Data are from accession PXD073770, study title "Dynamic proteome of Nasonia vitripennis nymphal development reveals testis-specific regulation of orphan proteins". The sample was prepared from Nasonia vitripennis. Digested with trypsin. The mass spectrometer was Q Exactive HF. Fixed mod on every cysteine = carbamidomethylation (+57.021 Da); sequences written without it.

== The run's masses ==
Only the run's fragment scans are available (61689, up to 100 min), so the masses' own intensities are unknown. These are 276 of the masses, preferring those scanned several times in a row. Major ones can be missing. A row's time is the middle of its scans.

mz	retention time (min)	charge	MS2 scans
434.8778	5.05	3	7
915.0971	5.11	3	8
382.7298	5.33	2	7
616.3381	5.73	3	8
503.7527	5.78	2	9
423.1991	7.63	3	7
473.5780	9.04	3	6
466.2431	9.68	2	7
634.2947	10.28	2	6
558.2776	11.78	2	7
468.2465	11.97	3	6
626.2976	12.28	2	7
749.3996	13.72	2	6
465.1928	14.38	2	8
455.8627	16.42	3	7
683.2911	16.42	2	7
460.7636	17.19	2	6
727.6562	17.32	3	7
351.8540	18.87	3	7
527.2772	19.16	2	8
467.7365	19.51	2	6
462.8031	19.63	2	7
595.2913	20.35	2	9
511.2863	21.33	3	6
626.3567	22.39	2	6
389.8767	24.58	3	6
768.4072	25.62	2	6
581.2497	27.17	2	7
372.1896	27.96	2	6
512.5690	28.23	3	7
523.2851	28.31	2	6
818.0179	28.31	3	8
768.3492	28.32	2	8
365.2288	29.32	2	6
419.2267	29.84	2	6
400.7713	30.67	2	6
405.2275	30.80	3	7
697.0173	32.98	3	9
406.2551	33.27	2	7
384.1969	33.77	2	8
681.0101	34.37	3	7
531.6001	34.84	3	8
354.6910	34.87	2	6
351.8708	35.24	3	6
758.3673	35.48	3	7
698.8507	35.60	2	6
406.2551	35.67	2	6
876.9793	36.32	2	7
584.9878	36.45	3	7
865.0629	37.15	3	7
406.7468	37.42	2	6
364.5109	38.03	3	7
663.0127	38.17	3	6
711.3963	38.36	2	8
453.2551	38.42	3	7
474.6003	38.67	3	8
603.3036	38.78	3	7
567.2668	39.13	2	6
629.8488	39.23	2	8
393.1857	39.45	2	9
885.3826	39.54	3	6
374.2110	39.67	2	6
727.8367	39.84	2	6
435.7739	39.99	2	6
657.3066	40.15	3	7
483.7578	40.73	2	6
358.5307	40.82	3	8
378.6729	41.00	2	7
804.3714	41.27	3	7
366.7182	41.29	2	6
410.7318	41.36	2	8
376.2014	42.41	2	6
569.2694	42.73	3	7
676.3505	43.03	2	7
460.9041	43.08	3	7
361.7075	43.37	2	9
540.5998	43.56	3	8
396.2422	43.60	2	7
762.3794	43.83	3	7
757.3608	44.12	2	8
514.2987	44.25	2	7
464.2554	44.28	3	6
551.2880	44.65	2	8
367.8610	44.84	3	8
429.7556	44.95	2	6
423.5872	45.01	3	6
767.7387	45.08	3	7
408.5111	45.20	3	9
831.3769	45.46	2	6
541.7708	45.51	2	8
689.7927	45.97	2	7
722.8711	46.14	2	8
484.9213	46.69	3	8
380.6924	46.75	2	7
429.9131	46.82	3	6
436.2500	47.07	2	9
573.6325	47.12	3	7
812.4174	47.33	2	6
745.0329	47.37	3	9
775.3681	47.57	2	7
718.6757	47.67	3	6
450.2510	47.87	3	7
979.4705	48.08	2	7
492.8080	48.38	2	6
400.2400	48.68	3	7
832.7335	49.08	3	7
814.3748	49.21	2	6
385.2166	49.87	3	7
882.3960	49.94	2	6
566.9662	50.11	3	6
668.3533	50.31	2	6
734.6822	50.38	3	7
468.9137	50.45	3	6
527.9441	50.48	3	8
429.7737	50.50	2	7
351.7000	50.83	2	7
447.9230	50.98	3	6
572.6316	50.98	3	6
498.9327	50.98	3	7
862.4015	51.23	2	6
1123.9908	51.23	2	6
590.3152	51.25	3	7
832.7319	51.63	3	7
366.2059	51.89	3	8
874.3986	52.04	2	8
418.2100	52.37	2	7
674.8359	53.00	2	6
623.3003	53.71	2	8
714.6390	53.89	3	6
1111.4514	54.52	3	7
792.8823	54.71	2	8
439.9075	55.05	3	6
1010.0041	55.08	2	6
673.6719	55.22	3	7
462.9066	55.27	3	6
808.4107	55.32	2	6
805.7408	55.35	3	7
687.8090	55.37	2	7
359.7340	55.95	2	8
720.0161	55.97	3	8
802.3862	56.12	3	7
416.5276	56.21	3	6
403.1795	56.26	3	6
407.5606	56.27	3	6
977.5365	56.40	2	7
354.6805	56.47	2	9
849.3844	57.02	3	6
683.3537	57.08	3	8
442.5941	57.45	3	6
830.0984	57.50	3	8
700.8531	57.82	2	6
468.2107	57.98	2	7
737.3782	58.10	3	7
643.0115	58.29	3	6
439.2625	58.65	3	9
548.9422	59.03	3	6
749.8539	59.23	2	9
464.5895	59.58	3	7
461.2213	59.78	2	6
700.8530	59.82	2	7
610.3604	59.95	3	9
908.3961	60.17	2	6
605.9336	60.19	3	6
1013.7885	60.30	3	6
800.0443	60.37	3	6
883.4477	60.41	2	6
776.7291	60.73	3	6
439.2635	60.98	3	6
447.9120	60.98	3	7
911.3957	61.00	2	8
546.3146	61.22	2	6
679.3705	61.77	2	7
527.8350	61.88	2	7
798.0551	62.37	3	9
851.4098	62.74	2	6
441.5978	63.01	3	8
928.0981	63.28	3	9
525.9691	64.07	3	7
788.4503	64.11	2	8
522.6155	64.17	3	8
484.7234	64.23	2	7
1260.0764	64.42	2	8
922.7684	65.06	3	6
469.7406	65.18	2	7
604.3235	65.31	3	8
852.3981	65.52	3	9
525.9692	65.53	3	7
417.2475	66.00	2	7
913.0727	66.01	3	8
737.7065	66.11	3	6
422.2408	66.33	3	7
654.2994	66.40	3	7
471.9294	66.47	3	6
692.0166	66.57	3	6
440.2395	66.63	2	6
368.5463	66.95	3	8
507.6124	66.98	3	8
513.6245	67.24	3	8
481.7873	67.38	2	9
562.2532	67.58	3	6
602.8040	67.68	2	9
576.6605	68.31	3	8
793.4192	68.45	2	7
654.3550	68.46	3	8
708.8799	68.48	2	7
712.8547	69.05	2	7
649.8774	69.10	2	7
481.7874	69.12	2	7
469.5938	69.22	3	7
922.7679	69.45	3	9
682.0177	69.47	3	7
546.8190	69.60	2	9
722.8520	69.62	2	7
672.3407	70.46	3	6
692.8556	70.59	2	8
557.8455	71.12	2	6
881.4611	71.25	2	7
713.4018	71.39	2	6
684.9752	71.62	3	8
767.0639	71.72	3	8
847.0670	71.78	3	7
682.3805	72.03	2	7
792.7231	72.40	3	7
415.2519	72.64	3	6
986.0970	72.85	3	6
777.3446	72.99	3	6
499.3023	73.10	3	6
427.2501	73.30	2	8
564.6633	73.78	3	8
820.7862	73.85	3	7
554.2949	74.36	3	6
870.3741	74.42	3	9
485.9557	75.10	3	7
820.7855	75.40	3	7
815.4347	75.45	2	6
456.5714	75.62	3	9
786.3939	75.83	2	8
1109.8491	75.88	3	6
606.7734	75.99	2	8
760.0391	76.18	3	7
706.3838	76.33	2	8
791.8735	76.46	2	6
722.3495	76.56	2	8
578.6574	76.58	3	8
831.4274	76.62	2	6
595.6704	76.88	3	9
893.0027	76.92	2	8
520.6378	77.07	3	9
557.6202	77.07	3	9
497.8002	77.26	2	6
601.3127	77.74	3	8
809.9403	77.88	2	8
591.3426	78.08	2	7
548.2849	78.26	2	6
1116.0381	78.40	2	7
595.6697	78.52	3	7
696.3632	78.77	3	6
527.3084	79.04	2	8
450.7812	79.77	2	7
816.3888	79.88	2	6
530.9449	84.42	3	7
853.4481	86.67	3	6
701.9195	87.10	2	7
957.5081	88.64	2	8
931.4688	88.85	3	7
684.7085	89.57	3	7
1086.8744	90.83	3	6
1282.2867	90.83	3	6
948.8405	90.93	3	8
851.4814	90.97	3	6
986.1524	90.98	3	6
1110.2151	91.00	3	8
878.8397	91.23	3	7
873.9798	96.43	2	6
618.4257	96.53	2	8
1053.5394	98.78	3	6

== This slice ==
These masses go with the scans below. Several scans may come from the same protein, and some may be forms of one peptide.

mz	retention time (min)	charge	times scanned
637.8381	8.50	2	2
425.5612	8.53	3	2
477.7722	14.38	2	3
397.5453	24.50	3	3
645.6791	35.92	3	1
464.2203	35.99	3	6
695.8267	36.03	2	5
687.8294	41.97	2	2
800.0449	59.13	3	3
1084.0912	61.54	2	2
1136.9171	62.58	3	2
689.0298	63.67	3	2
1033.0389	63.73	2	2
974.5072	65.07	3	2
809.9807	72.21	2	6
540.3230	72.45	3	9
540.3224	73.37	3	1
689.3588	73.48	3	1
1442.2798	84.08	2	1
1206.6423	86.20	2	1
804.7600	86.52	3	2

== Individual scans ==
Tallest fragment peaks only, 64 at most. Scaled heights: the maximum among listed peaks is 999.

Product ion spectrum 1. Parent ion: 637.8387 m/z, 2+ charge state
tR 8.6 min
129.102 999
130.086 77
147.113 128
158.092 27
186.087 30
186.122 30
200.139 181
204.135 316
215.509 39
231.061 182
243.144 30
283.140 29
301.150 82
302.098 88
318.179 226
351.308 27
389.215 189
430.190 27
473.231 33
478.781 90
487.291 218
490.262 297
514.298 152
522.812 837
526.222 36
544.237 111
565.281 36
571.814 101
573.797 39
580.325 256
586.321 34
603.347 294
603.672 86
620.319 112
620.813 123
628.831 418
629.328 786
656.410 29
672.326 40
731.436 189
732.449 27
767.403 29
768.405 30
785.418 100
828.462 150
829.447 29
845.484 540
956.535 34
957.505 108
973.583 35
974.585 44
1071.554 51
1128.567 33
Plausible peptides: {"DDAKNKLTANGK": "very high"}
From: Apolipophorins (100120378, A0A7M7G5E8)
Assigned peaks: y1-H2O at 129.102; y10++ at 522.812; p-NH3++ at 629.328; y8 at 845.484; p-H2O++ at 628.831; y2 at 204.135; y5 at 490.262; y6 at 603.347; y11++ at 580.325; y3 at 318.179; y9++ at 487.291; y4 at 389.215; y7 at 731.436; b2 at 231.061; internal AK at 200.139; y10-NH3++ at 514.298; y8-NH3 at 828.462; y1 at 147.113; b5 at 544.237; b9 at 957.505; y11-NH3++ at 571.814; b7 at 785.418; y9-NH3++ at 478.781; b3 at 302.098; y3-NH3 at 301.150; y1-NH3 at 130.086; b10 at 1071.554; b6 at 672.326; b5-H2O at 526.222; y9 at 973.583; y6-NH3 at 586.321; b11 at 1128.567; y5-NH3 at 473.231; internal AN at 186.087; internal KN at 243.144; y2-H2O at 186.122; b7-H2O at 767.403; b4 at 430.190; internal AN-CO at 158.092

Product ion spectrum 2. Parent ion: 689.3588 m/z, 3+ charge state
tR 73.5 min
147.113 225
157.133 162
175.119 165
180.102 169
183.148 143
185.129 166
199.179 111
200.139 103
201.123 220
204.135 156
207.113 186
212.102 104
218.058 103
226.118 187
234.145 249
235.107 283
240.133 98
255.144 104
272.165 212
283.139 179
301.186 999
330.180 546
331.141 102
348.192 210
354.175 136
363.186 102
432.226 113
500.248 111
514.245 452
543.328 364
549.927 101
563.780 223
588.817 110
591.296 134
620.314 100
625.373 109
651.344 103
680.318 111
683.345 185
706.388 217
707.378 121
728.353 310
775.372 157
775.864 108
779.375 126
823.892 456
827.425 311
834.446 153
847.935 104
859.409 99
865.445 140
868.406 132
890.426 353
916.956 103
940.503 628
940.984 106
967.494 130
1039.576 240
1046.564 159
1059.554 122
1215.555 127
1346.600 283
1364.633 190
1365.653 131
Plausible peptides: {"N(deam)GAKEELFHVLVHLDESK": "high"}
From: Apolipophorins (100120378, A0A7M7G5E8)
Assigned peaks: y8 at 940.503; b9++ at 514.245; b8 at 890.426; y7 at 827.425; y6 at 728.353; y2 at 234.145; y9 at 1039.576; y1 at 147.113; b10++ at 563.780; p-H2O+++ at 683.345; b4-H2O at 354.175; y5 at 591.296; y17-NH3++ at 967.494; y10++ at 588.817; y14++ at 847.935; b16++ at 916.956; y3 at 363.186; b11++ at 620.314

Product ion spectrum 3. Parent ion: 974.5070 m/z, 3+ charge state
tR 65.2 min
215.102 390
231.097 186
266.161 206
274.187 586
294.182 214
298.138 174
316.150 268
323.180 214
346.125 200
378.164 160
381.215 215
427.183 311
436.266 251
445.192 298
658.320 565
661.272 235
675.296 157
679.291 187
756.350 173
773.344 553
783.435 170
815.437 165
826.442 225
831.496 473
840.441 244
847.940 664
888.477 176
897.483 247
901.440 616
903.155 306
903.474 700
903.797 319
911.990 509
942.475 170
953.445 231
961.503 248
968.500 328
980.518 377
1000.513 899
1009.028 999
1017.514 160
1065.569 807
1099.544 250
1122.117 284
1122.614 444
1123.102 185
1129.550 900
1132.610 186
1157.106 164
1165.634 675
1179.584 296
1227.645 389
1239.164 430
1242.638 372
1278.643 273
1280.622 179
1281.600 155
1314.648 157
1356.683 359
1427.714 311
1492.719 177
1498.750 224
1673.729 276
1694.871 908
Plausible peptides: {"VDTEFSILGHKPVAANLEVKDYNSFK": "very high"}
From: Apolipophorins (100120378, A0A7M7G5E8)
Assigned peaks: y18++ at 1009.028; y15 at 1694.871; y9 at 1129.550; y8 at 1000.513; y19++ at 1065.569; y16-NH3++ at 903.474; y21++ at 1165.634; y15++ at 847.940; y7 at 901.440; y5 at 658.320; y6 at 773.344; y16++ at 911.990; y20++ isotope at 1122.614; y22++ at 1239.164; b2 at 215.102; b11 at 1227.645; y17++ at 980.518; y10 at 1242.638; y11 at 1356.683; p-H2O+++ at 968.500; b4-H2O at 427.183; y12 at 1427.714; b4 at 445.192; y20++ at 1122.117; b3 at 316.150; internal LGHK at 436.266; b10 at 1099.544; b18++ at 961.503; b16++ at 840.441; b6-H2O at 661.272; y13 at 1498.750; y3 at 381.215; internal GHK at 323.180; y2 at 294.182; internal HK at 266.161; internal DTE at 346.125; b6 at 679.291; b21++ at 1132.610; internal TE at 231.097; b17-NH3++ at 888.477; b3-H2O at 298.138; y21-NH3++ at 1157.106; internal TEF at 378.164

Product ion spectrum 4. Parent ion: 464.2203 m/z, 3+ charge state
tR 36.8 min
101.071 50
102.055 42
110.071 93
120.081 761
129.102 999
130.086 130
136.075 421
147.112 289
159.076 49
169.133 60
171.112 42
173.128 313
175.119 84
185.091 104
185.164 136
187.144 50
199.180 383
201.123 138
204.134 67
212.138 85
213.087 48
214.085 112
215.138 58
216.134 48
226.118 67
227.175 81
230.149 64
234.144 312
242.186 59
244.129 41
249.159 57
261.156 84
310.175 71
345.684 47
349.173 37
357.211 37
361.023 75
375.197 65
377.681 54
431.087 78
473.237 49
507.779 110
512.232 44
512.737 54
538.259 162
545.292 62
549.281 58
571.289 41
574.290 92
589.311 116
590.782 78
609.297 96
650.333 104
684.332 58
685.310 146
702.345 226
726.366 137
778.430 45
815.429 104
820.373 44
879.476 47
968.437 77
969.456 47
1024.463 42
Plausible peptides: {"FM(ox)KPDFAYNNK": "very high"}
From: Apolipophorins (100120378, A0A7M7G5E8)
Assigned peaks: y1-H2O at 129.102; immonium F at 120.081; immonium Y at 136.075; y1 at 147.112; y4 at 538.259; y1-NH3 at 130.086; y5 at 609.297; y2 at 261.156; y8 at 968.437; y3 at 375.197; y2-NH3 at 244.129; b5-CH4SO at 571.289

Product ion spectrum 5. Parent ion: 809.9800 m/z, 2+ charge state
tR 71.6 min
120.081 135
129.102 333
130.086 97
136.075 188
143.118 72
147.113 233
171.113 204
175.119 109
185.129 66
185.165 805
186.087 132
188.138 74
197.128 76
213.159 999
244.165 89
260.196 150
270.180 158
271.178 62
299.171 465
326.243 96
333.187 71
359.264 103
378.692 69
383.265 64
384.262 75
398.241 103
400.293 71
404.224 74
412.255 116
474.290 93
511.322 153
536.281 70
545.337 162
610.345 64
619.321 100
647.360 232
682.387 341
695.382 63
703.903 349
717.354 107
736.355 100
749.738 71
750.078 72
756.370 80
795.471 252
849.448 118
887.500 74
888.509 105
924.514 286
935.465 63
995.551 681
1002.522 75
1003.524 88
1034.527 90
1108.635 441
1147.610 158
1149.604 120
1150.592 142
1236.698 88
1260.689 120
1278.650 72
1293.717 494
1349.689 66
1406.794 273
Plausible peptides: {"IVIGQLAEIHADVLK": "very high"}
From: Apolipophorins (100120378, A0A7M7G5E8)
Assigned peaks: b2 at 213.159; a2 at 185.165; y9 at 995.551; y12 at 1293.717; internal IGQ at 299.171; y10 at 1108.635; y13++ at 703.903; y6 at 682.387; y1-H2O at 129.102; y8 at 924.514; y13 at 1406.794; y7 at 795.471; y1 at 147.113; y12++ at 647.360; internal IG at 171.113; internal VIG at 270.180; b5 at 511.322; y2 at 260.196; internal GQ at 186.087; b12 at 1260.689; internal IGQL at 412.255; y3 at 359.264; y7++ at 398.241; y1-NH3 at 130.086; b3 at 326.243; y4 at 474.290; y11 at 1236.698; internal IG-CO at 143.118; internal LA at 185.129; b4 at 383.265

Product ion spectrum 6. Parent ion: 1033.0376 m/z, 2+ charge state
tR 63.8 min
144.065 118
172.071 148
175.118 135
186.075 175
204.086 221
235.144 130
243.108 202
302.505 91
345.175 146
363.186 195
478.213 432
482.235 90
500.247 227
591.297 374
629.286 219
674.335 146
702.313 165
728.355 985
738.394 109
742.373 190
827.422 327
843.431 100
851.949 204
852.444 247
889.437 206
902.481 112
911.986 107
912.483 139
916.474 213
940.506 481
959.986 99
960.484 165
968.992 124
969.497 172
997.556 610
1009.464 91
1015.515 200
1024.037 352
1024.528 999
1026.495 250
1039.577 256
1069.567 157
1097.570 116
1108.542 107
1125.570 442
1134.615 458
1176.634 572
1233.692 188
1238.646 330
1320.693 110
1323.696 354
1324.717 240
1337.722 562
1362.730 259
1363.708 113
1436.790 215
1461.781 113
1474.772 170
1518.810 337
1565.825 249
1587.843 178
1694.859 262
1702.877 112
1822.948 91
Compared with scan 2, the neutral mass is about 0.99 Da lighter. The peaks in common include that scan's y3, y5, y6, y7, y8 and y9. Moved by the same mass, divided by the ion's charge: that scan's b8 to 889.437, b16++ to 916.474.
Plausible peptides: {"NGAKEELFHVLVHLDESK": "very high"}
From: Apolipophorins (100120378, A0A7M7G5E8)
Assigned peaks: p-NH3++ at 1024.528; y6 at 728.355; y10 at 1176.634; b12 at 1337.722; y8 at 940.506; b10 at 1125.570; y4 at 478.213; y5 at 591.297; y11 at 1323.696; p-H2O++ at 1024.037; b11 at 1238.646; y7 at 827.422; y14 at 1694.859; y9 at 1039.577; b9 at 1026.495; y13 at 1565.825; b15++ isotope at 852.444; b5 at 500.247; b6 at 629.286; y12 at 1436.790; b16++ at 916.474; b8 at 889.437; b15++ at 851.949; b3 at 243.108; y3 at 363.186; b7 at 742.373; b14 at 1587.843; b13 at 1474.772; b17++ isotope at 960.484; b2 at 172.071; y3-H2O at 345.175; y15++ isotope at 912.483; a10 at 1097.570; b15 at 1702.877; b12-NH3 at 1320.693; y15++ at 911.986; b10-NH3 at 1108.542; b15-NH3++ at 843.431; b17++ at 959.986; b9-NH3 at 1009.464; y15 at 1822.948; b5-H2O at 482.235

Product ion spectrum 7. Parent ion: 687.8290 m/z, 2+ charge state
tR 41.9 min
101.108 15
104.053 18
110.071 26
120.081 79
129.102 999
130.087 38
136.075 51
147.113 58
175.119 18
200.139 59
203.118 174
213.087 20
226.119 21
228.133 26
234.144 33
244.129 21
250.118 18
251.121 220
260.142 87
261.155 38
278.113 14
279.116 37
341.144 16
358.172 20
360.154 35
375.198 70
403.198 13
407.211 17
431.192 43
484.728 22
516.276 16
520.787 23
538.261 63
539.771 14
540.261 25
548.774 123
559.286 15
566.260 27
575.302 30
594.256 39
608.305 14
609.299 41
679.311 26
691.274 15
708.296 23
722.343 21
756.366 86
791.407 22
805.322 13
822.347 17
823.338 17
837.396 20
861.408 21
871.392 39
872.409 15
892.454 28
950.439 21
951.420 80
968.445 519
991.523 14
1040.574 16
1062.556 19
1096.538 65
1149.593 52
Relative to scan 4, the neutral mass is about 16.00 Da lighter. Recurring here: scan 4's y1, y2, y3, y4, y5 and y8.
Plausible peptides: {"FMKPDFAYNNK": "very high"}
From: Apolipophorins (100120378, A0A7M7G5E8)
Assigned peaks: y1-H2O at 129.102; y8 at 968.445; a2 at 251.121; y9++ at 548.774; internal MK at 260.142; y6 at 756.366; y8-NH3 at 951.420; immonium F at 120.081; y3 at 375.198; y9 at 1096.538; y4 at 538.261; y1 at 147.113; immonium Y at 136.075; internal PDFA at 431.192; y5 at 609.299; y7 at 871.392; internal PDFAY at 594.256; y2 at 261.155; y1-NH3 at 130.087; b2 at 279.116; internal PDF at 360.154; p-NH3++ at 679.311; y9-NH3++ at 540.261; internal PDFAYN at 708.296; y8++ at 484.728; y8-H2O at 950.439; y2-NH3 at 244.129; internal PD at 213.087; y3-NH3 at 358.172; b7 at 837.396; immonium M at 104.053; internal YN-CO at 250.118; b3 at 407.211; immonium K at 101.108; internal YN at 278.113; y9-H2O++ at 539.771

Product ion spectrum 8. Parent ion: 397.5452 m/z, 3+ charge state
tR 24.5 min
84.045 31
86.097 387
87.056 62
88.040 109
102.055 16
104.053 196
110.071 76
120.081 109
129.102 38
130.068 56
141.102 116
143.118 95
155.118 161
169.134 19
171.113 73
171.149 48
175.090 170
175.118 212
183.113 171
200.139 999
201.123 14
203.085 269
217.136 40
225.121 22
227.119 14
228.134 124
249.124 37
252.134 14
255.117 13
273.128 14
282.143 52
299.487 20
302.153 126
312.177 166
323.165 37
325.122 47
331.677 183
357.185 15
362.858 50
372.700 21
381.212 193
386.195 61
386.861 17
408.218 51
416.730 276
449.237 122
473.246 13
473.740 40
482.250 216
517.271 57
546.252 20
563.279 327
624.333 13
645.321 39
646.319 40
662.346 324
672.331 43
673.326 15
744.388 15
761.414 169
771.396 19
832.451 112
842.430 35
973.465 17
Plausible peptides: {"NIMAVVNHHR": "very high"}
From: Apolipophorins (100120378, A0A7M7G5E8)
Assigned peaks: a2 at 200.139; immonium L/I at 86.097; y4 at 563.279; y5 at 662.346; y7++ at 416.730; internal MA at 203.085; y8++ at 482.250; y1 at 175.118; immonium M at 104.053; y6++ at 381.212; y5++ at 331.677; internal MA-CO at 175.090; y6 at 761.414; y2 at 312.177; internal MAV at 302.153; b2 at 228.134; y3 at 449.237; y7 at 832.451; internal AV-CO at 143.118; immonium H at 110.071; internal AV at 171.113; a1 at 87.056; y4++ at 282.143; y7-NH3++ at 408.218; y8-NH3++ at 473.740; y5-NH3 at 645.321; y5-NH3++ at 323.165; y3++ at 225.121; y6-NH3++ at 372.700; y4-NH3 at 546.252; y6-NH3 at 744.388

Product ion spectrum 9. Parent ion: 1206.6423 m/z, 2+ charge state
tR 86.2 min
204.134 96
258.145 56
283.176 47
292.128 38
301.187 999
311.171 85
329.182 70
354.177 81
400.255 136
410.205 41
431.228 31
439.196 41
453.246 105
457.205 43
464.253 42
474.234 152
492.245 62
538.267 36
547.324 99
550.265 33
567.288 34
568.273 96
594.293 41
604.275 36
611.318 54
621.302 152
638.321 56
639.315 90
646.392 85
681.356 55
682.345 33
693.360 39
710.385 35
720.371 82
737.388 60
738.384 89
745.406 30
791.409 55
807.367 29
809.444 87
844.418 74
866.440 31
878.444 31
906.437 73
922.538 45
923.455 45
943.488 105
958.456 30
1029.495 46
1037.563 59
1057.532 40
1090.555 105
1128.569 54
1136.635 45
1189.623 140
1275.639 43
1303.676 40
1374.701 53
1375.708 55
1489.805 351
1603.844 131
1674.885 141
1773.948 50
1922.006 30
Plausible peptides: {"SLGAYFVANPQQVDLYVFVPGK": "high"}
From: Apolipophorins (100120378, A0A7M7G5E8)
Assigned peaks: y3 at 301.187; y13 at 1489.805; b5-H2O at 474.234; b6-H2O at 621.302; y15 at 1674.885; y4 at 400.255; y14 at 1603.844; internal PQQV at 453.246; y5 at 547.324; internal PQQVD at 568.273; y2 at 204.134; b6 at 639.315; b7 at 738.384; y6 at 646.392; b4-H2O at 311.171; b7-H2O at 720.371; internal PQQ at 354.177; b9-NH3 at 906.437; b4 at 329.182; b5 at 492.245; y9 at 1037.563; b3 at 258.145; b13 at 1375.708; b8-H2O at 791.409; internal PQQVDL at 681.356; a6 at 611.318; y16 at 1773.948; y3-H2O at 283.176; y10 at 1136.635; y8 at 922.538; b9 at 923.455; a5 at 464.253; internal YFV at 410.205; internal GAYF at 439.196; internal GAY at 292.128; a7 at 710.385; y13++ at 745.406

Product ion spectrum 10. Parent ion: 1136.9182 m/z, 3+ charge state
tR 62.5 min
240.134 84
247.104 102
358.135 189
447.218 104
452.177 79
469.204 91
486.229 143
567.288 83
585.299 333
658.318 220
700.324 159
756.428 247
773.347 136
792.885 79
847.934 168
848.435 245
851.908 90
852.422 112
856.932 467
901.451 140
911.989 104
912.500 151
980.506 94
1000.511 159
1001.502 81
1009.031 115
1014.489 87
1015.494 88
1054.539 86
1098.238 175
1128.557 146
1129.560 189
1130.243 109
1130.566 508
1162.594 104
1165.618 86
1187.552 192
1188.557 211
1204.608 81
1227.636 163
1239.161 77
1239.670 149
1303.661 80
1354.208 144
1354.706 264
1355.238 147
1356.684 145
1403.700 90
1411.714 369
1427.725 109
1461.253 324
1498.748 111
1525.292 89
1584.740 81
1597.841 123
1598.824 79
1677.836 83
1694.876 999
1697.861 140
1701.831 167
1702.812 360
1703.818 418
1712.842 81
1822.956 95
Plausible peptides: {"DNQKVDTEFSILGHKPVAANLEVKDYNSFK isolated at M+2": "very high"}
From: Apolipophorins (100120378, A0A7M7G5E8)
Assigned peaks: y15 at 1694.876; p-NH3+++ at 1130.566; b15++ at 856.932; y25++ at 1411.714; b5 at 585.299; y26++ at 1461.253; y24++ isotope at 1354.706; b15-NH3++ at 848.435; y5 at 658.318; b3 at 358.135; y9 at 1129.560; y15++ at 847.934; b6 at 700.324; y8 at 1000.511; y22++ isotope at 1239.670; y11 at 1356.684; y24++ at 1354.208; b4 at 486.229; y7 at 901.451; y6 at 773.347; y14 at 1597.841; y18++ at 1009.031; y13 at 1498.748; y12 at 1427.725; p-H2O+++ at 1130.243; y16++ at 911.989; y16 at 1822.956; y17++ at 980.506; b4-NH3 at 469.204; y27++ at 1525.292; y21++ at 1165.618; b5-H2O at 567.288; y15-NH3 at 1677.836; b15 at 1712.842; b14 at 1584.740; y23++ at 1303.661; b14++ at 792.885; y22++ at 1239.161

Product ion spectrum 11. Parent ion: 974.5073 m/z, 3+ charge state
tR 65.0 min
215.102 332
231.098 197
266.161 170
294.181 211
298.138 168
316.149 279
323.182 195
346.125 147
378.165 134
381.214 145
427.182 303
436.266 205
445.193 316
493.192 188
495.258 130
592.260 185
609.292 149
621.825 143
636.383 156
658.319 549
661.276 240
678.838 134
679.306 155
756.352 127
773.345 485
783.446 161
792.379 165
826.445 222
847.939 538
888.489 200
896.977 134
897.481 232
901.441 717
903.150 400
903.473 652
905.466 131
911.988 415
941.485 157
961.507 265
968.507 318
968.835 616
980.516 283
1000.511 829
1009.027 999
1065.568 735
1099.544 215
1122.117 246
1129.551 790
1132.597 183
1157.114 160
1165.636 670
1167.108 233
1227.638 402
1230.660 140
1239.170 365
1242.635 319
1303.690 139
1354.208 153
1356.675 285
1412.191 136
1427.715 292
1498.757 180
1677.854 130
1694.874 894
The same precursor as scan 3 and at about the same time. Recurring here: scan 3's y15++, y16++, y17++, y18++, y19++, y20++, y21++ and y22++.
Plausible peptides: {"VDTEFSILGHKPVAANLEVKDYNSFK": "very high"}
From: Apolipophorins (100120378, A0A7M7G5E8)
Assigned peaks: y18++ at 1009.027; y15 at 1694.874; y8 at 1000.511; y9 at 1129.551; y19++ at 1065.568; y7 at 901.441; y21++ at 1165.636; y16-NH3++ at 903.473; p-NH3+++ at 968.835; y5 at 658.319; y15++ at 847.939; y6 at 773.345; y16++ at 911.988; b11 at 1227.638; y22++ at 1239.170; b2 at 215.102; y10 at 1242.635; p-H2O+++ at 968.507; b4 at 445.193; b4-H2O at 427.182; y12 at 1427.715; y11 at 1356.675; y17++ at 980.516; b3 at 316.149; b18++ at 961.507; y20++ at 1122.117; b6-H2O at 661.276; b17++ isotope at 897.481; b10 at 1099.544; y2 at 294.181; internal LGHK at 436.266; internal TE at 231.098; internal GHK at 323.182; internal DTEF at 493.192; b5 at 592.260; b21++ at 1132.597; y13 at 1498.757; internal HK at 266.161; b3-H2O at 298.138; b7 at 792.379; y21-NH3++ at 1157.114; y25+++ at 941.485; y24++ at 1354.208; internal DTE at 346.125; y3 at 381.214; y10++ at 621.825; y22-NH3++ at 1230.660; y23++ at 1303.690; b17++ at 896.977; internal TEF at 378.165; y11++ at 678.838; b8 at 905.466; y15-NH3 at 1677.854; y4 at 495.258

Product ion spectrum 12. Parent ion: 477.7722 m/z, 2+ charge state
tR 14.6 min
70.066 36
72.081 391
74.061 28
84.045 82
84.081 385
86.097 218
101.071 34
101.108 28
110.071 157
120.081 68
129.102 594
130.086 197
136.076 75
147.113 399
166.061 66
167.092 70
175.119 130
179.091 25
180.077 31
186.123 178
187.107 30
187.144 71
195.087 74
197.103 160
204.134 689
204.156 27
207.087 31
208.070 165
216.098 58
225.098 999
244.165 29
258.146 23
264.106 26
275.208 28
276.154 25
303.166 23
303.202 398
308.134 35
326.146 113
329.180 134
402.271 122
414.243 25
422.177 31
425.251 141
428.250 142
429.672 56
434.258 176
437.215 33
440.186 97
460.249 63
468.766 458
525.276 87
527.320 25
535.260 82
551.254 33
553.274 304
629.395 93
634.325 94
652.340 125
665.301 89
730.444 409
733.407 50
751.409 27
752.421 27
Plausible peptides: {"SHTNIVVGK": "very high"}
From: Apolipophorins (100120378, A0A7M7G5E8)
Assigned peaks: b2 at 225.098; y2 at 204.134; y1-H2O at 129.102; p-H2O++ at 468.766; y7 at 730.444; y1 at 147.113; y3 at 303.202; immonium V at 72.081; immonium K-NH3 at 84.081; b5 at 553.274; immonium L/I at 86.097; y1-NH3 at 130.086; y2-H2O at 186.123; y8++ at 434.258; a2 at 197.103; immonium H at 110.071; internal TNIV at 428.250; y8-H2O++ at 425.251; internal TNI at 329.180; b6 at 652.340; y4 at 402.271; b3 at 326.146; b4 at 440.186; b6-H2O at 634.325; y6 at 629.395; a5 at 525.276; b5-H2O at 535.260; internal TN at 216.098; b3-H2O at 308.134; b2-H2O at 207.087; b4-H2O at 422.177; y2-NH3 at 187.107; immonium K at 101.108; immonium T at 74.061; b7 at 751.409

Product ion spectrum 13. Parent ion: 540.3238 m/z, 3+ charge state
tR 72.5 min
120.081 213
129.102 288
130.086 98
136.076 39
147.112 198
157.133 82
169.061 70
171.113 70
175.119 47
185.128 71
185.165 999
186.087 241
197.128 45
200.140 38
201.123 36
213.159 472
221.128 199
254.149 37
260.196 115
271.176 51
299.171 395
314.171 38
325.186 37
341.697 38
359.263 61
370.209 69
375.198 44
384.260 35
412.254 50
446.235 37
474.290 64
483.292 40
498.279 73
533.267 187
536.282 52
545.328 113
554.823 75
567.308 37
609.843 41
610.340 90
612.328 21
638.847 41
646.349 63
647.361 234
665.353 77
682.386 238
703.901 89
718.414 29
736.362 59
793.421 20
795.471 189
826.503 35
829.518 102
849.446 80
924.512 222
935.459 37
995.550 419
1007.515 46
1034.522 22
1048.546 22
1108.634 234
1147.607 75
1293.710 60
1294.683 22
The same neutral mass as scan 5, at another charge. The peaks in common include scan 5's y6, y7, y8, y9, y10, y12, y12++ and y13++.
Plausible peptides: {"IVIGQLAEIHADVLK": "very high"}
From: Apolipophorins (100120378, A0A7M7G5E8)
Assigned peaks: a2 at 185.165; b2 at 213.159; y9 at 995.550; internal IGQ at 299.171; y1-H2O at 129.102; internal GQ at 186.087; y6 at 682.386; y10 at 1108.634; y12++ at 647.361; y8 at 924.512; y1 at 147.112; y7 at 795.471; y2 at 260.196; y5 at 545.328; y1-NH3 at 130.086; y11-NH3++ at 610.340; y13++ at 703.901; internal LA-CO at 157.133; y10++ at 554.823; y9++ at 498.279; internal LA at 185.128; internal IG at 171.113; internal GQLA at 370.209; y4 at 474.290; y3 at 359.263; y12 at 1293.710; internal IGQL at 412.254; y12-NH3++ at 638.847; y11-H2O++ at 609.843; y6++ at 341.697; internal LAE at 314.171

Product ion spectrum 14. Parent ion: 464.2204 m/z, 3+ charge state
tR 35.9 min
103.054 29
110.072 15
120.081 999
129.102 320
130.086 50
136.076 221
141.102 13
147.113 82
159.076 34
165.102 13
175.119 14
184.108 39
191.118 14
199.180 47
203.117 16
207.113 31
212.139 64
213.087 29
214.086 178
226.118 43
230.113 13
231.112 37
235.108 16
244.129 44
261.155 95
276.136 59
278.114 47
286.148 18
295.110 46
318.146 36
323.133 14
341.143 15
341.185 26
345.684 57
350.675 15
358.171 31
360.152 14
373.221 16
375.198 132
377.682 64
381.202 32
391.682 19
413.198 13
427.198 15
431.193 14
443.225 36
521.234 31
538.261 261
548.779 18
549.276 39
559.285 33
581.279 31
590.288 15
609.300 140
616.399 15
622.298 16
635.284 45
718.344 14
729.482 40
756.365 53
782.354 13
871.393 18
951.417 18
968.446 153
The same precursor as scan 4. Shared peaks include that scan's y1, y2, y3, y4, y5 and y8.
Plausible peptides: {"FM(ox)KPDFAYNNK": "very high"}
From: Apolipophorins (100120378, A0A7M7G5E8)
Assigned peaks: immonium F at 120.081; y1-H2O at 129.102; y4 at 538.261; immonium Y at 136.076; y8 at 968.446; y5 at 609.300; y3 at 375.198; y2 at 261.155; y1 at 147.113; internal M(ox)K at 276.136; y6 at 756.365; y1-NH3 at 130.086; internal YN at 278.114; b2 at 295.110; b5 at 635.284; y2-NH3 at 244.129; b2-CH4SO at 231.112; b5++ at 318.146; internal AY-CO at 207.113; y4-NH3 at 521.234; y3-NH3 at 358.171; internal PD at 213.087; b6++ at 391.682; y7 at 871.393; y8-NH3 at 951.417; y9++ at 548.779; y10++ at 622.298; internal AY at 235.108; y10-CH4SO++ at 590.288; b7++ at 427.198; internal PDFA at 431.193; internal PDF at 360.152; b6 at 782.354

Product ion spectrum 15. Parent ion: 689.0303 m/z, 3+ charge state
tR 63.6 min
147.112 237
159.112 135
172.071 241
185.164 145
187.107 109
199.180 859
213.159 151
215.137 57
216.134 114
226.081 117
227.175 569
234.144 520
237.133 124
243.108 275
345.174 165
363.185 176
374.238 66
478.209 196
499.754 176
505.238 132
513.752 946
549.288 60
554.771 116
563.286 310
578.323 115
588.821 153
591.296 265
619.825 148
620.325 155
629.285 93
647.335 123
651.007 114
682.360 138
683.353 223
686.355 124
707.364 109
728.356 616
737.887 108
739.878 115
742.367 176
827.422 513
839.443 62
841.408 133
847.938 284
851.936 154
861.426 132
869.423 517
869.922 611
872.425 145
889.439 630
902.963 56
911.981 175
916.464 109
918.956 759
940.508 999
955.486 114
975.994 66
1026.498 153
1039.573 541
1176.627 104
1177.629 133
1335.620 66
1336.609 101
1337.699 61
The same neutral mass as scan 6, in a different charge state and at about the same time. The peaks in common include scan 6's y4, y5, y6, y7, y8, y9, y10 and y15++.
Plausible peptides: {"NGAKEELFHVLVHLDESK": "very high"}
From: Apolipophorins (100120378, A0A7M7G5E8)
Assigned peaks: y8 at 940.508; b9++ at 513.752; b8 at 889.439; y6 at 728.356; y9 at 1039.573; y2 at 234.144; y7 at 827.422; b10++ at 563.286; y14++ at 847.938; b3 at 243.108; y5 at 591.296; b2 at 172.071; y1 at 147.112; p-NH3+++ at 683.353; y4 at 478.209; b7 at 742.367; y3 at 363.185; y15++ at 911.981; y3-H2O at 345.174; b11++ isotope at 620.325; b15++ at 851.936; y10++ at 588.821; b9 at 1026.498; internal VL at 213.159; b11++ at 619.825; internal VL-CO at 185.164; y10 isotope at 1177.629; b9-NH3++ at 505.238; internal HV at 237.133; b3-NH3 at 226.081; b10-NH3++ at 554.771; y17+++ at 651.007; y2-H2O at 216.134; b16++ at 916.464; b13++ at 737.887; y10 at 1176.627; b6 at 629.285; b12 at 1337.699

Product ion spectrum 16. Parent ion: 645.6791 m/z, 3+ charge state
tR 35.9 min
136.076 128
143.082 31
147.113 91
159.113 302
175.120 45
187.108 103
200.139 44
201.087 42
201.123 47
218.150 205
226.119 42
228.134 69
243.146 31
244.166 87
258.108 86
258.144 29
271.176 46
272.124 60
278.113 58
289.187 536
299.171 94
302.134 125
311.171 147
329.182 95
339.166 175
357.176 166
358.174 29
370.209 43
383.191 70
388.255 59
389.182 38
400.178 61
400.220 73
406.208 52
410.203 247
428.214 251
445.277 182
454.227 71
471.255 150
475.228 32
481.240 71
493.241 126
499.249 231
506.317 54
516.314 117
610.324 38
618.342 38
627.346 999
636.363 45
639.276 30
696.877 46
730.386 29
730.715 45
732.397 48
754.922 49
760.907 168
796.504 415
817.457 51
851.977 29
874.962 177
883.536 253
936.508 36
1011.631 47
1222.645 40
Plausible peptides: {"SVDLGAGLSYTDKQQKPK": "high"}
From: Apolipophorins (100120378, A0A7M7G5E8)
Assigned peaks: a2 at 159.113; y16++ at 874.962; y14++ at 760.907; immonium Y at 136.076; b3 at 302.134; b2 at 187.108; y1 at 147.113; y2 at 244.166; b5-H2O at 454.227; y15++ at 817.457; y13++ at 732.397; y12++ at 696.877; y10 at 1222.645

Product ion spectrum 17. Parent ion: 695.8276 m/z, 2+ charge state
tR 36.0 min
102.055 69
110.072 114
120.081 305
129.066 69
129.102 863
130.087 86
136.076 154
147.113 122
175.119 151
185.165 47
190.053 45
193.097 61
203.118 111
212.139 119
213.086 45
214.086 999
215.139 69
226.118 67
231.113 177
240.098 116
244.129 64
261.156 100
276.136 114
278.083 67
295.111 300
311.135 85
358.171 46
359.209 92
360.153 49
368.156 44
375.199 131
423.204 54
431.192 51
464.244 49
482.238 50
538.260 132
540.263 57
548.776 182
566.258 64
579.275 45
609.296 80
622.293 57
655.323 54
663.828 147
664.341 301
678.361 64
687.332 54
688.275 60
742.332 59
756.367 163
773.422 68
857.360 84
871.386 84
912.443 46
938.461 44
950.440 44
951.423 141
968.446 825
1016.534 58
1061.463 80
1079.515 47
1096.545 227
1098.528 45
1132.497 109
Same neutral mass as scan 14, in a different charge state and at about the same time. The peaks in common include that scan's y3, y4, y5, y6, y7, y8, y9++ and y10++.
Plausible peptides: {"FM(ox)KPDFAYNNK": "very high"}
From: Apolipophorins (100120378, A0A7M7G5E8)
Assigned peaks: y1-H2O at 129.102; y8 at 968.446; immonium F at 120.081; b2 at 295.111; y9 at 1096.545; y9++ at 548.776; b2-CH4SO at 231.113; y6 at 756.367; immonium Y at 136.076; p-CH4SO++ at 663.828; y8-NH3 at 951.423; y4 at 538.260; y3 at 375.199; y1 at 147.113; y2 at 261.156; b3-CH4SO at 359.209; y1-NH3 at 130.087; y7 at 871.386; y5 at 609.296; y2-NH3 at 244.129; y9-NH3++ at 540.263; y10++ at 622.293; b3 at 423.204; internal PDFA at 431.192; internal PDF at 360.153; y9-NH3 at 1079.515; y3-NH3 at 358.171; y8-H2O at 950.440

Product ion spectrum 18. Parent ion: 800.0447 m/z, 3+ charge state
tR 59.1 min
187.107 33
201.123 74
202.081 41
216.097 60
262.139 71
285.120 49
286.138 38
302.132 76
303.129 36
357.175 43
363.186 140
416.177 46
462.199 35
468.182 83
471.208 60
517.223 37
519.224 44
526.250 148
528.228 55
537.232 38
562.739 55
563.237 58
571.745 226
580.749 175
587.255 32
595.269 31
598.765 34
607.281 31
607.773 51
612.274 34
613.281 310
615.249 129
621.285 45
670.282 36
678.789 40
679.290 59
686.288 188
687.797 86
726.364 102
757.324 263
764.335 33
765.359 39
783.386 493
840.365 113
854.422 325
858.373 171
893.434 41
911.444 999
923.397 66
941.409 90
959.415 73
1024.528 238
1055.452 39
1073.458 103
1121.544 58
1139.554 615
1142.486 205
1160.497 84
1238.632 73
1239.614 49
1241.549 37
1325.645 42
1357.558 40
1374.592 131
Plausible peptides: {"SDQHFAATTNSVDLGAGLSYTDK": "very high"}
From: Apolipophorins (100120378, A0A7M7G5E8)
Assigned peaks: y9 at 911.444; y11 at 1139.554; y7 at 783.386; y8 at 854.422; y5 at 613.281; b7 at 757.324; y10 at 1024.528; b11-H2O++ at 571.745; b11-H2O at 1142.486; b6 at 686.288; b11++ at 580.749; b8 at 858.373; y4 at 526.250; y3 at 363.186; b13 at 1374.592; b5 at 615.249; b8-H2O at 840.365; b10 at 1073.458; y6 at 726.364; b9-H2O at 941.409; b13++ at 687.797; b11 at 1160.497; b4 at 468.182; internal SVD at 302.132; internal LS at 201.123; b9 at 959.415; y12 at 1238.632; y2 at 262.139; internal TN at 216.097; b9-H2O++ at 471.208; b13-NH3++ at 679.290; y11-H2O at 1121.544; b10-H2O++ at 528.228; internal NSVD at 416.177; b12-H2O++ at 621.285; internal DLGA at 357.175; y13 at 1325.645; internal NS at 202.081; b13-H2O++ at 678.789; b13-NH3 at 1357.558; b10-H2O at 1055.452; internal DLG at 286.138; b10++ at 537.232; b12-H2O at 1241.549; a3 at 303.129; b15-NH3++ at 764.335; internal SV at 187.107; a5 at 587.255; y5-H2O at 595.269

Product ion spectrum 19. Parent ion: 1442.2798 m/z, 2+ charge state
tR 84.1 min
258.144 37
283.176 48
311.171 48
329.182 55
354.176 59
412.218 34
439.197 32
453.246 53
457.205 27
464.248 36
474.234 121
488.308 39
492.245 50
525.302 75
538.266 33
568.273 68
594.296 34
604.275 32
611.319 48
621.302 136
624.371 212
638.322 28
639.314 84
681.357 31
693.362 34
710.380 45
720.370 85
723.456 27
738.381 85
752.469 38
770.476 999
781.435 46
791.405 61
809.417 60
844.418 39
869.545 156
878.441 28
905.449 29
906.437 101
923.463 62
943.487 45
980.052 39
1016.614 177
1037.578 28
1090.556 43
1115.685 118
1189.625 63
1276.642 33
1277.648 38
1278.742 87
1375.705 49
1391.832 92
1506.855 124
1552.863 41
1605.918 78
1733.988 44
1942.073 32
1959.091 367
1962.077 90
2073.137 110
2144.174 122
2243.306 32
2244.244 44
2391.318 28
Plausible peptides: {"SLGAYFVANPQQVDLYVFVPGKELVK isolated at M+2": "very high"}
From: Apolipophorins (100120378, A0A7M7G5E8)
Assigned peaks: y7 at 770.476; y17 at 1959.091; internal PGKELV at 624.371; y9 at 1016.614; y8 at 869.545; b6-H2O at 621.302; y13 at 1506.855; y19 at 2144.174; b5-H2O at 474.234; y10 at 1115.685; y18 at 2073.137; b9-NH3 at 906.437; y12 at 1391.832; y11 at 1278.742; b7-H2O at 720.370; b7 at 738.381; b6 at 639.314; y14 at 1605.918; internal PGKEL at 525.302; internal PQQVD at 568.273; b9 at 923.463; b8-H2O at 791.405; b8 at 809.417; internal PQQ at 354.176; b4 at 329.182; internal PQQV at 453.246; b5 at 492.245; b13 at 1375.705; b4-H2O at 311.171; internal PGK at 283.176; a6 at 611.319; y15 at 1733.988; y4 at 488.308; y17++ at 980.052; b12 isotope at 1277.648; y7-H2O at 752.469; b3 at 258.144; a5 at 464.248; internal PGKE at 412.218; b12 at 1276.642; y17-NH3 at 1942.073; internal GAYF at 439.197; internal PQQVDL at 681.357; b9-H2O at 905.449

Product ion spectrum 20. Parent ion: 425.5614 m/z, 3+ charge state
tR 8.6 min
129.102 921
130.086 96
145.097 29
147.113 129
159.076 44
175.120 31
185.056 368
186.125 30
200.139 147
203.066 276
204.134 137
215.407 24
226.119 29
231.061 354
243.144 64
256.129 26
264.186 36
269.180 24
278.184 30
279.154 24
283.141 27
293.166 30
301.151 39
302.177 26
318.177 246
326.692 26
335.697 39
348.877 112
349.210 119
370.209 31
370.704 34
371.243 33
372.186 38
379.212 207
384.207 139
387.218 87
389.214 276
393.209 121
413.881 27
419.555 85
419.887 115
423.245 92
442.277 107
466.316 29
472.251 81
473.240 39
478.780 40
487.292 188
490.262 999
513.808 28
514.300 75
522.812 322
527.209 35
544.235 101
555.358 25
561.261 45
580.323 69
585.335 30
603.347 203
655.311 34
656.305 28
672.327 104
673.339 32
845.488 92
The same neutral mass as scan 1, in a different charge state and at about the same time. Shared peaks include scan 1's y3, y4, y5, y6, y8, y9++, y10++ and y11++.
Plausible peptides: {"DDAKNKLTANGK": "very high"}
From: Apolipophorins (100120378, A0A7M7G5E8)
Assigned peaks: y5 at 490.262; y1-H2O at 129.102; b2 at 231.061; y10++ at 522.812; a2 at 203.066; y4 at 389.214; y3 at 318.177; y6 at 603.347; y9++ at 487.292; internal AK at 200.139; b7-H2O++ at 384.207; y2 at 204.134; y1 at 147.113; b7++ at 393.209; y10+++ isotope at 349.210; p-NH3+++ at 419.887; y10+++ at 348.877; internal AKNK at 442.277; b6 at 672.327; b5 at 544.235; y1-NH3 at 130.086; y8 at 845.488; y8++ at 423.245; y11+++ at 387.218; p-H2O+++ at 419.555; y5-H2O at 472.251; y10-NH3++ at 514.300; y11++ at 580.323; internal KN at 243.144; y9-NH3++ at 478.780; y5-NH3 at 473.240; y3-NH3 at 301.151; y4-NH3 at 372.186; b5-NH3 at 527.209; b6-NH3 at 655.311; internal KNK at 371.243; y6-H2O at 585.335; y2-H2O at 186.125; y10-H2O++ at 513.808; y6++ at 302.177

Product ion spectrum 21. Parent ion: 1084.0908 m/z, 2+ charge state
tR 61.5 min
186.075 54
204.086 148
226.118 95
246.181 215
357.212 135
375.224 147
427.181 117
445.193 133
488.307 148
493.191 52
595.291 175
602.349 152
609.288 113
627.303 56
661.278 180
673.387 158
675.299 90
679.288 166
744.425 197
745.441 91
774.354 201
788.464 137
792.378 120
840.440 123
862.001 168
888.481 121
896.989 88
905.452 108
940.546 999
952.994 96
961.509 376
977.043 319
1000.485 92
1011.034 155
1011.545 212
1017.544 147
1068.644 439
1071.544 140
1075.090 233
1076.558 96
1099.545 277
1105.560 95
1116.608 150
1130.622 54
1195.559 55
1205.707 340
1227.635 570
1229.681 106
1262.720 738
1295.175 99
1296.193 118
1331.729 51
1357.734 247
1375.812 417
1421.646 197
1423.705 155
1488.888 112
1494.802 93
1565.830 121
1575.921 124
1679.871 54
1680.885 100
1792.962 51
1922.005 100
Relative to scan 3, the neutral mass is about 754.33 Da lighter. The peaks in common include that scan's b4, b6, b10, b11, b16++ and b18++. Shifted by that mass: scan 3's y8 to 246.181 (y2 here), y9 to 375.224 (y3 here), y10 to 488.307 (y4 here), y11 to 602.349 (y5 here), y12 to 673.387 (y6 here).
Plausible peptides: {"VDTEFSILGHKPVAANLEVK": "very high"}
From: Apolipophorins (100120378, A0A7M7G5E8)
Assigned peaks: y9 at 940.546; y12 at 1262.720; b11 at 1227.635; y10 at 1068.644; y13 at 1375.812; b18++ at 961.509; y11 at 1205.707; y18++ at 977.043; b10 at 1099.545; p-H2O++ at 1075.090; y2 at 246.181; b19++ isotope at 1011.545; y7 at 744.425; b6-H2O at 661.278; y16++ at 862.001; b6 at 679.288; y6 at 673.387; b19++ at 1011.034; y5 at 602.349; y4 at 488.307; y3 at 375.224; a10 at 1071.544; y15++ at 788.464; y3-H2O at 357.212; b4 at 445.193; y15 at 1575.921; b16++ at 840.440; b15 at 1565.830; b7 at 792.378; b4-H2O at 427.181; y14 at 1488.888; b16 isotope at 1680.885; b18 at 1922.005; b18-NH3++ at 952.994; b14 at 1494.802; b17++ at 896.989; b16 at 1679.871; internal DTEF at 493.191; b17 at 1792.962

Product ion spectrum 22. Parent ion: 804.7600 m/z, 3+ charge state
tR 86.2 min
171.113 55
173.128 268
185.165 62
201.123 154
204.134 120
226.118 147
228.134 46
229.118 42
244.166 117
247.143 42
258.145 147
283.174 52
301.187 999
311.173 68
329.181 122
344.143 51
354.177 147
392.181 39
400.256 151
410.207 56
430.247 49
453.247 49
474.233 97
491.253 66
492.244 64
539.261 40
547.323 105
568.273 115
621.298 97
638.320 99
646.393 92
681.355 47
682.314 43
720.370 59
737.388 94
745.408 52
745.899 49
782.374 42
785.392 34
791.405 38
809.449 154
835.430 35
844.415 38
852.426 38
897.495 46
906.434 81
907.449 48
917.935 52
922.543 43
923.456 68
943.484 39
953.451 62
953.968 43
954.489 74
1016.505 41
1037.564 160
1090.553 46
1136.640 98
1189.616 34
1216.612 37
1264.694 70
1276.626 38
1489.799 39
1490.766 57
The same neutral mass as scan 9, at another charge and at about the same time. Recurring here: that scan's y4, y5, y6, y8, y9, y10, y13 and y13++.
Plausible peptides: {"SLGAYFVANPQQVDLYVFVPGK": "very high"}
From: Apolipophorins (100120378, A0A7M7G5E8)
Assigned peaks: y3 at 301.187; a2 at 173.128; y9 at 1037.564; b2 at 201.123; y7 at 809.449; y4 at 400.256; b3 at 258.145; internal PQ at 226.118; internal PQQ at 354.177; b4 at 329.181; y2 at 204.134; internal PQQVD at 568.273; y5 at 547.323; y10 at 1136.640; b5-H2O at 474.233; b6-H2O at 621.298; y6 at 646.393; b9-NH3 at 906.434; y11 at 1264.694; b9 at 923.456; b4-H2O at 311.173; internal VDLY at 491.253; b5 at 492.244; b7-H2O at 720.370; internal YFV at 410.207; internal LG at 171.113; y13++ at 745.408; y3-H2O at 283.174; internal PQQV at 453.247; internal PQQVDL at 681.355; internal QV at 228.134; y8 at 922.543; internal DL at 229.118; internal FV at 247.143; internal DLY at 392.181; y13 at 1489.799; b12 at 1276.626; b8-H2O at 791.405

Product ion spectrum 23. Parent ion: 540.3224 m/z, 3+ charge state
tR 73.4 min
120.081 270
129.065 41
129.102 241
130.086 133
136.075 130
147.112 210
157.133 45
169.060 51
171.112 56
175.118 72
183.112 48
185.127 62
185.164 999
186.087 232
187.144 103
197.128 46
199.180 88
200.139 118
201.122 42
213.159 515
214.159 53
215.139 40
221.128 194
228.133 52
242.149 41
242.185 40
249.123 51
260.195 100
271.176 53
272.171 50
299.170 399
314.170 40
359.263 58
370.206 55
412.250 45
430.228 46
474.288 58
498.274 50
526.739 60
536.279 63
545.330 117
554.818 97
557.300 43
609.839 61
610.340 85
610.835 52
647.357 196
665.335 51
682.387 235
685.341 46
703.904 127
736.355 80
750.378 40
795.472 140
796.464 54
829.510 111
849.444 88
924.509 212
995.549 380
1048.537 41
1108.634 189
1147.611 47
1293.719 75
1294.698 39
Same neutral mass as scan 5, at another charge, but 2 min later. Shared peaks include scan 5's y6, y7, y8, y9, y10, y12, y12++ and y13++.
Plausible peptides: {"IVIGQLAEIHADVLK": "very high"}
From: Apolipophorins (100120378, A0A7M7G5E8)
Assigned peaks: a2 at 185.164; b2 at 213.159; internal IGQ at 299.170; y9 at 995.549; y1-H2O at 129.102; y6 at 682.387; internal GQ at 186.087; y8 at 924.509; y1 at 147.112; y12++ at 647.357; y10 at 1108.634; y7 at 795.472; y1-NH3 at 130.086; y13++ at 703.904; y5 at 545.330; y2 at 260.195; y10++ at 554.818; y11-NH3++ at 610.340; y12 at 1293.719; internal LA at 185.127; y11-H2O++ at 609.839; y3 at 359.263; y4 at 474.288; internal IG at 171.112; internal GQLA at 370.206; y9++ at 498.274; internal LA-CO at 157.133; internal QL at 242.149; y2-H2O at 242.185; internal LAE at 314.170

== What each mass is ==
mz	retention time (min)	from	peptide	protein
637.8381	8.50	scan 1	DDAKNKLTANGK	Apolipophorins (A0A7M7G5E8)
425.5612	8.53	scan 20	DDAKNKLTANGK	Apolipophorins (A0A7M7G5E8)
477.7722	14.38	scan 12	SHTNIVVGK	Apolipophorins (A0A7M7G5E8)
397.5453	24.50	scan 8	NIMAVVNHHR	Apolipophorins (A0A7M7G5E8)
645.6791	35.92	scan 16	SVDLGAGLSYTDKQQKPK	Apolipophorins (A0A7M7G5E8)
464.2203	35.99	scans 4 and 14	FM(ox)KPDFAYNNK	Apolipophorins (A0A7M7G5E8)
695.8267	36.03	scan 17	FM(ox)KPDFAYNNK	Apolipophorins (A0A7M7G5E8)
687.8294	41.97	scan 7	FMKPDFAYNNK	Apolipophorins (A0A7M7G5E8)
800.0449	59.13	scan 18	SDQHFAATTNSVDLGAGLSYTDK	Apolipophorins (A0A7M7G5E8)
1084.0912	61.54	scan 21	VDTEFSILGHKPVAANLEVK	Apolipophorins (A0A7M7G5E8)
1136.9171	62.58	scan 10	DNQKVDTEFSILGHKPVAANLEVKDYNSFK isolated at M+2	Apolipophorins (A0A7M7G5E8)
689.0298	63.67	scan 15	NGAKEELFHVLVHLDESK	Apolipophorins (A0A7M7G5E8)
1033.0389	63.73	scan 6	NGAKEELFHVLVHLDESK	Apolipophorins (A0A7M7G5E8)
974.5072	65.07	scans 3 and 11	VDTEFSILGHKPVAANLEVKDYNSFK	Apolipophorins (A0A7M7G5E8)
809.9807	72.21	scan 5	IVIGQLAEIHADVLK	Apolipophorins (A0A7M7G5E8)
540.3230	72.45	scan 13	IVIGQLAEIHADVLK	Apolipophorins (A0A7M7G5E8)
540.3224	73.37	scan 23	IVIGQLAEIHADVLK	Apolipophorins (A0A7M7G5E8)
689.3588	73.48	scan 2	N(deam)GAKEELFHVLVHLDESK	Apolipophorins (A0A7M7G5E8)
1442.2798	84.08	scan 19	SLGAYFVANPQQVDLYVFVPGKELVK isolated at M+2	Apolipophorins (A0A7M7G5E8)
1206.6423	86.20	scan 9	SLGAYFVANPQQVDLYVFVPGK	Apolipophorins (A0A7M7G5E8)
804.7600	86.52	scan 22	SLGAYFVANPQQVDLYVFVPGK	Apolipophorins (A0A7M7G5E8)

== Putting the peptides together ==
- Scans 1, 2, 3, 4, 5, 6, 7, 8, 9, 10, 11, 12, 13, 14, 15, 16, 17, 18, 19, 20, 21, 22 and 23: 13 peptides of Apolipophorins (100120378, A0A7M7G5E8). These scans cover residues 2290-2382 and 2389-2454 of its 3385 residues.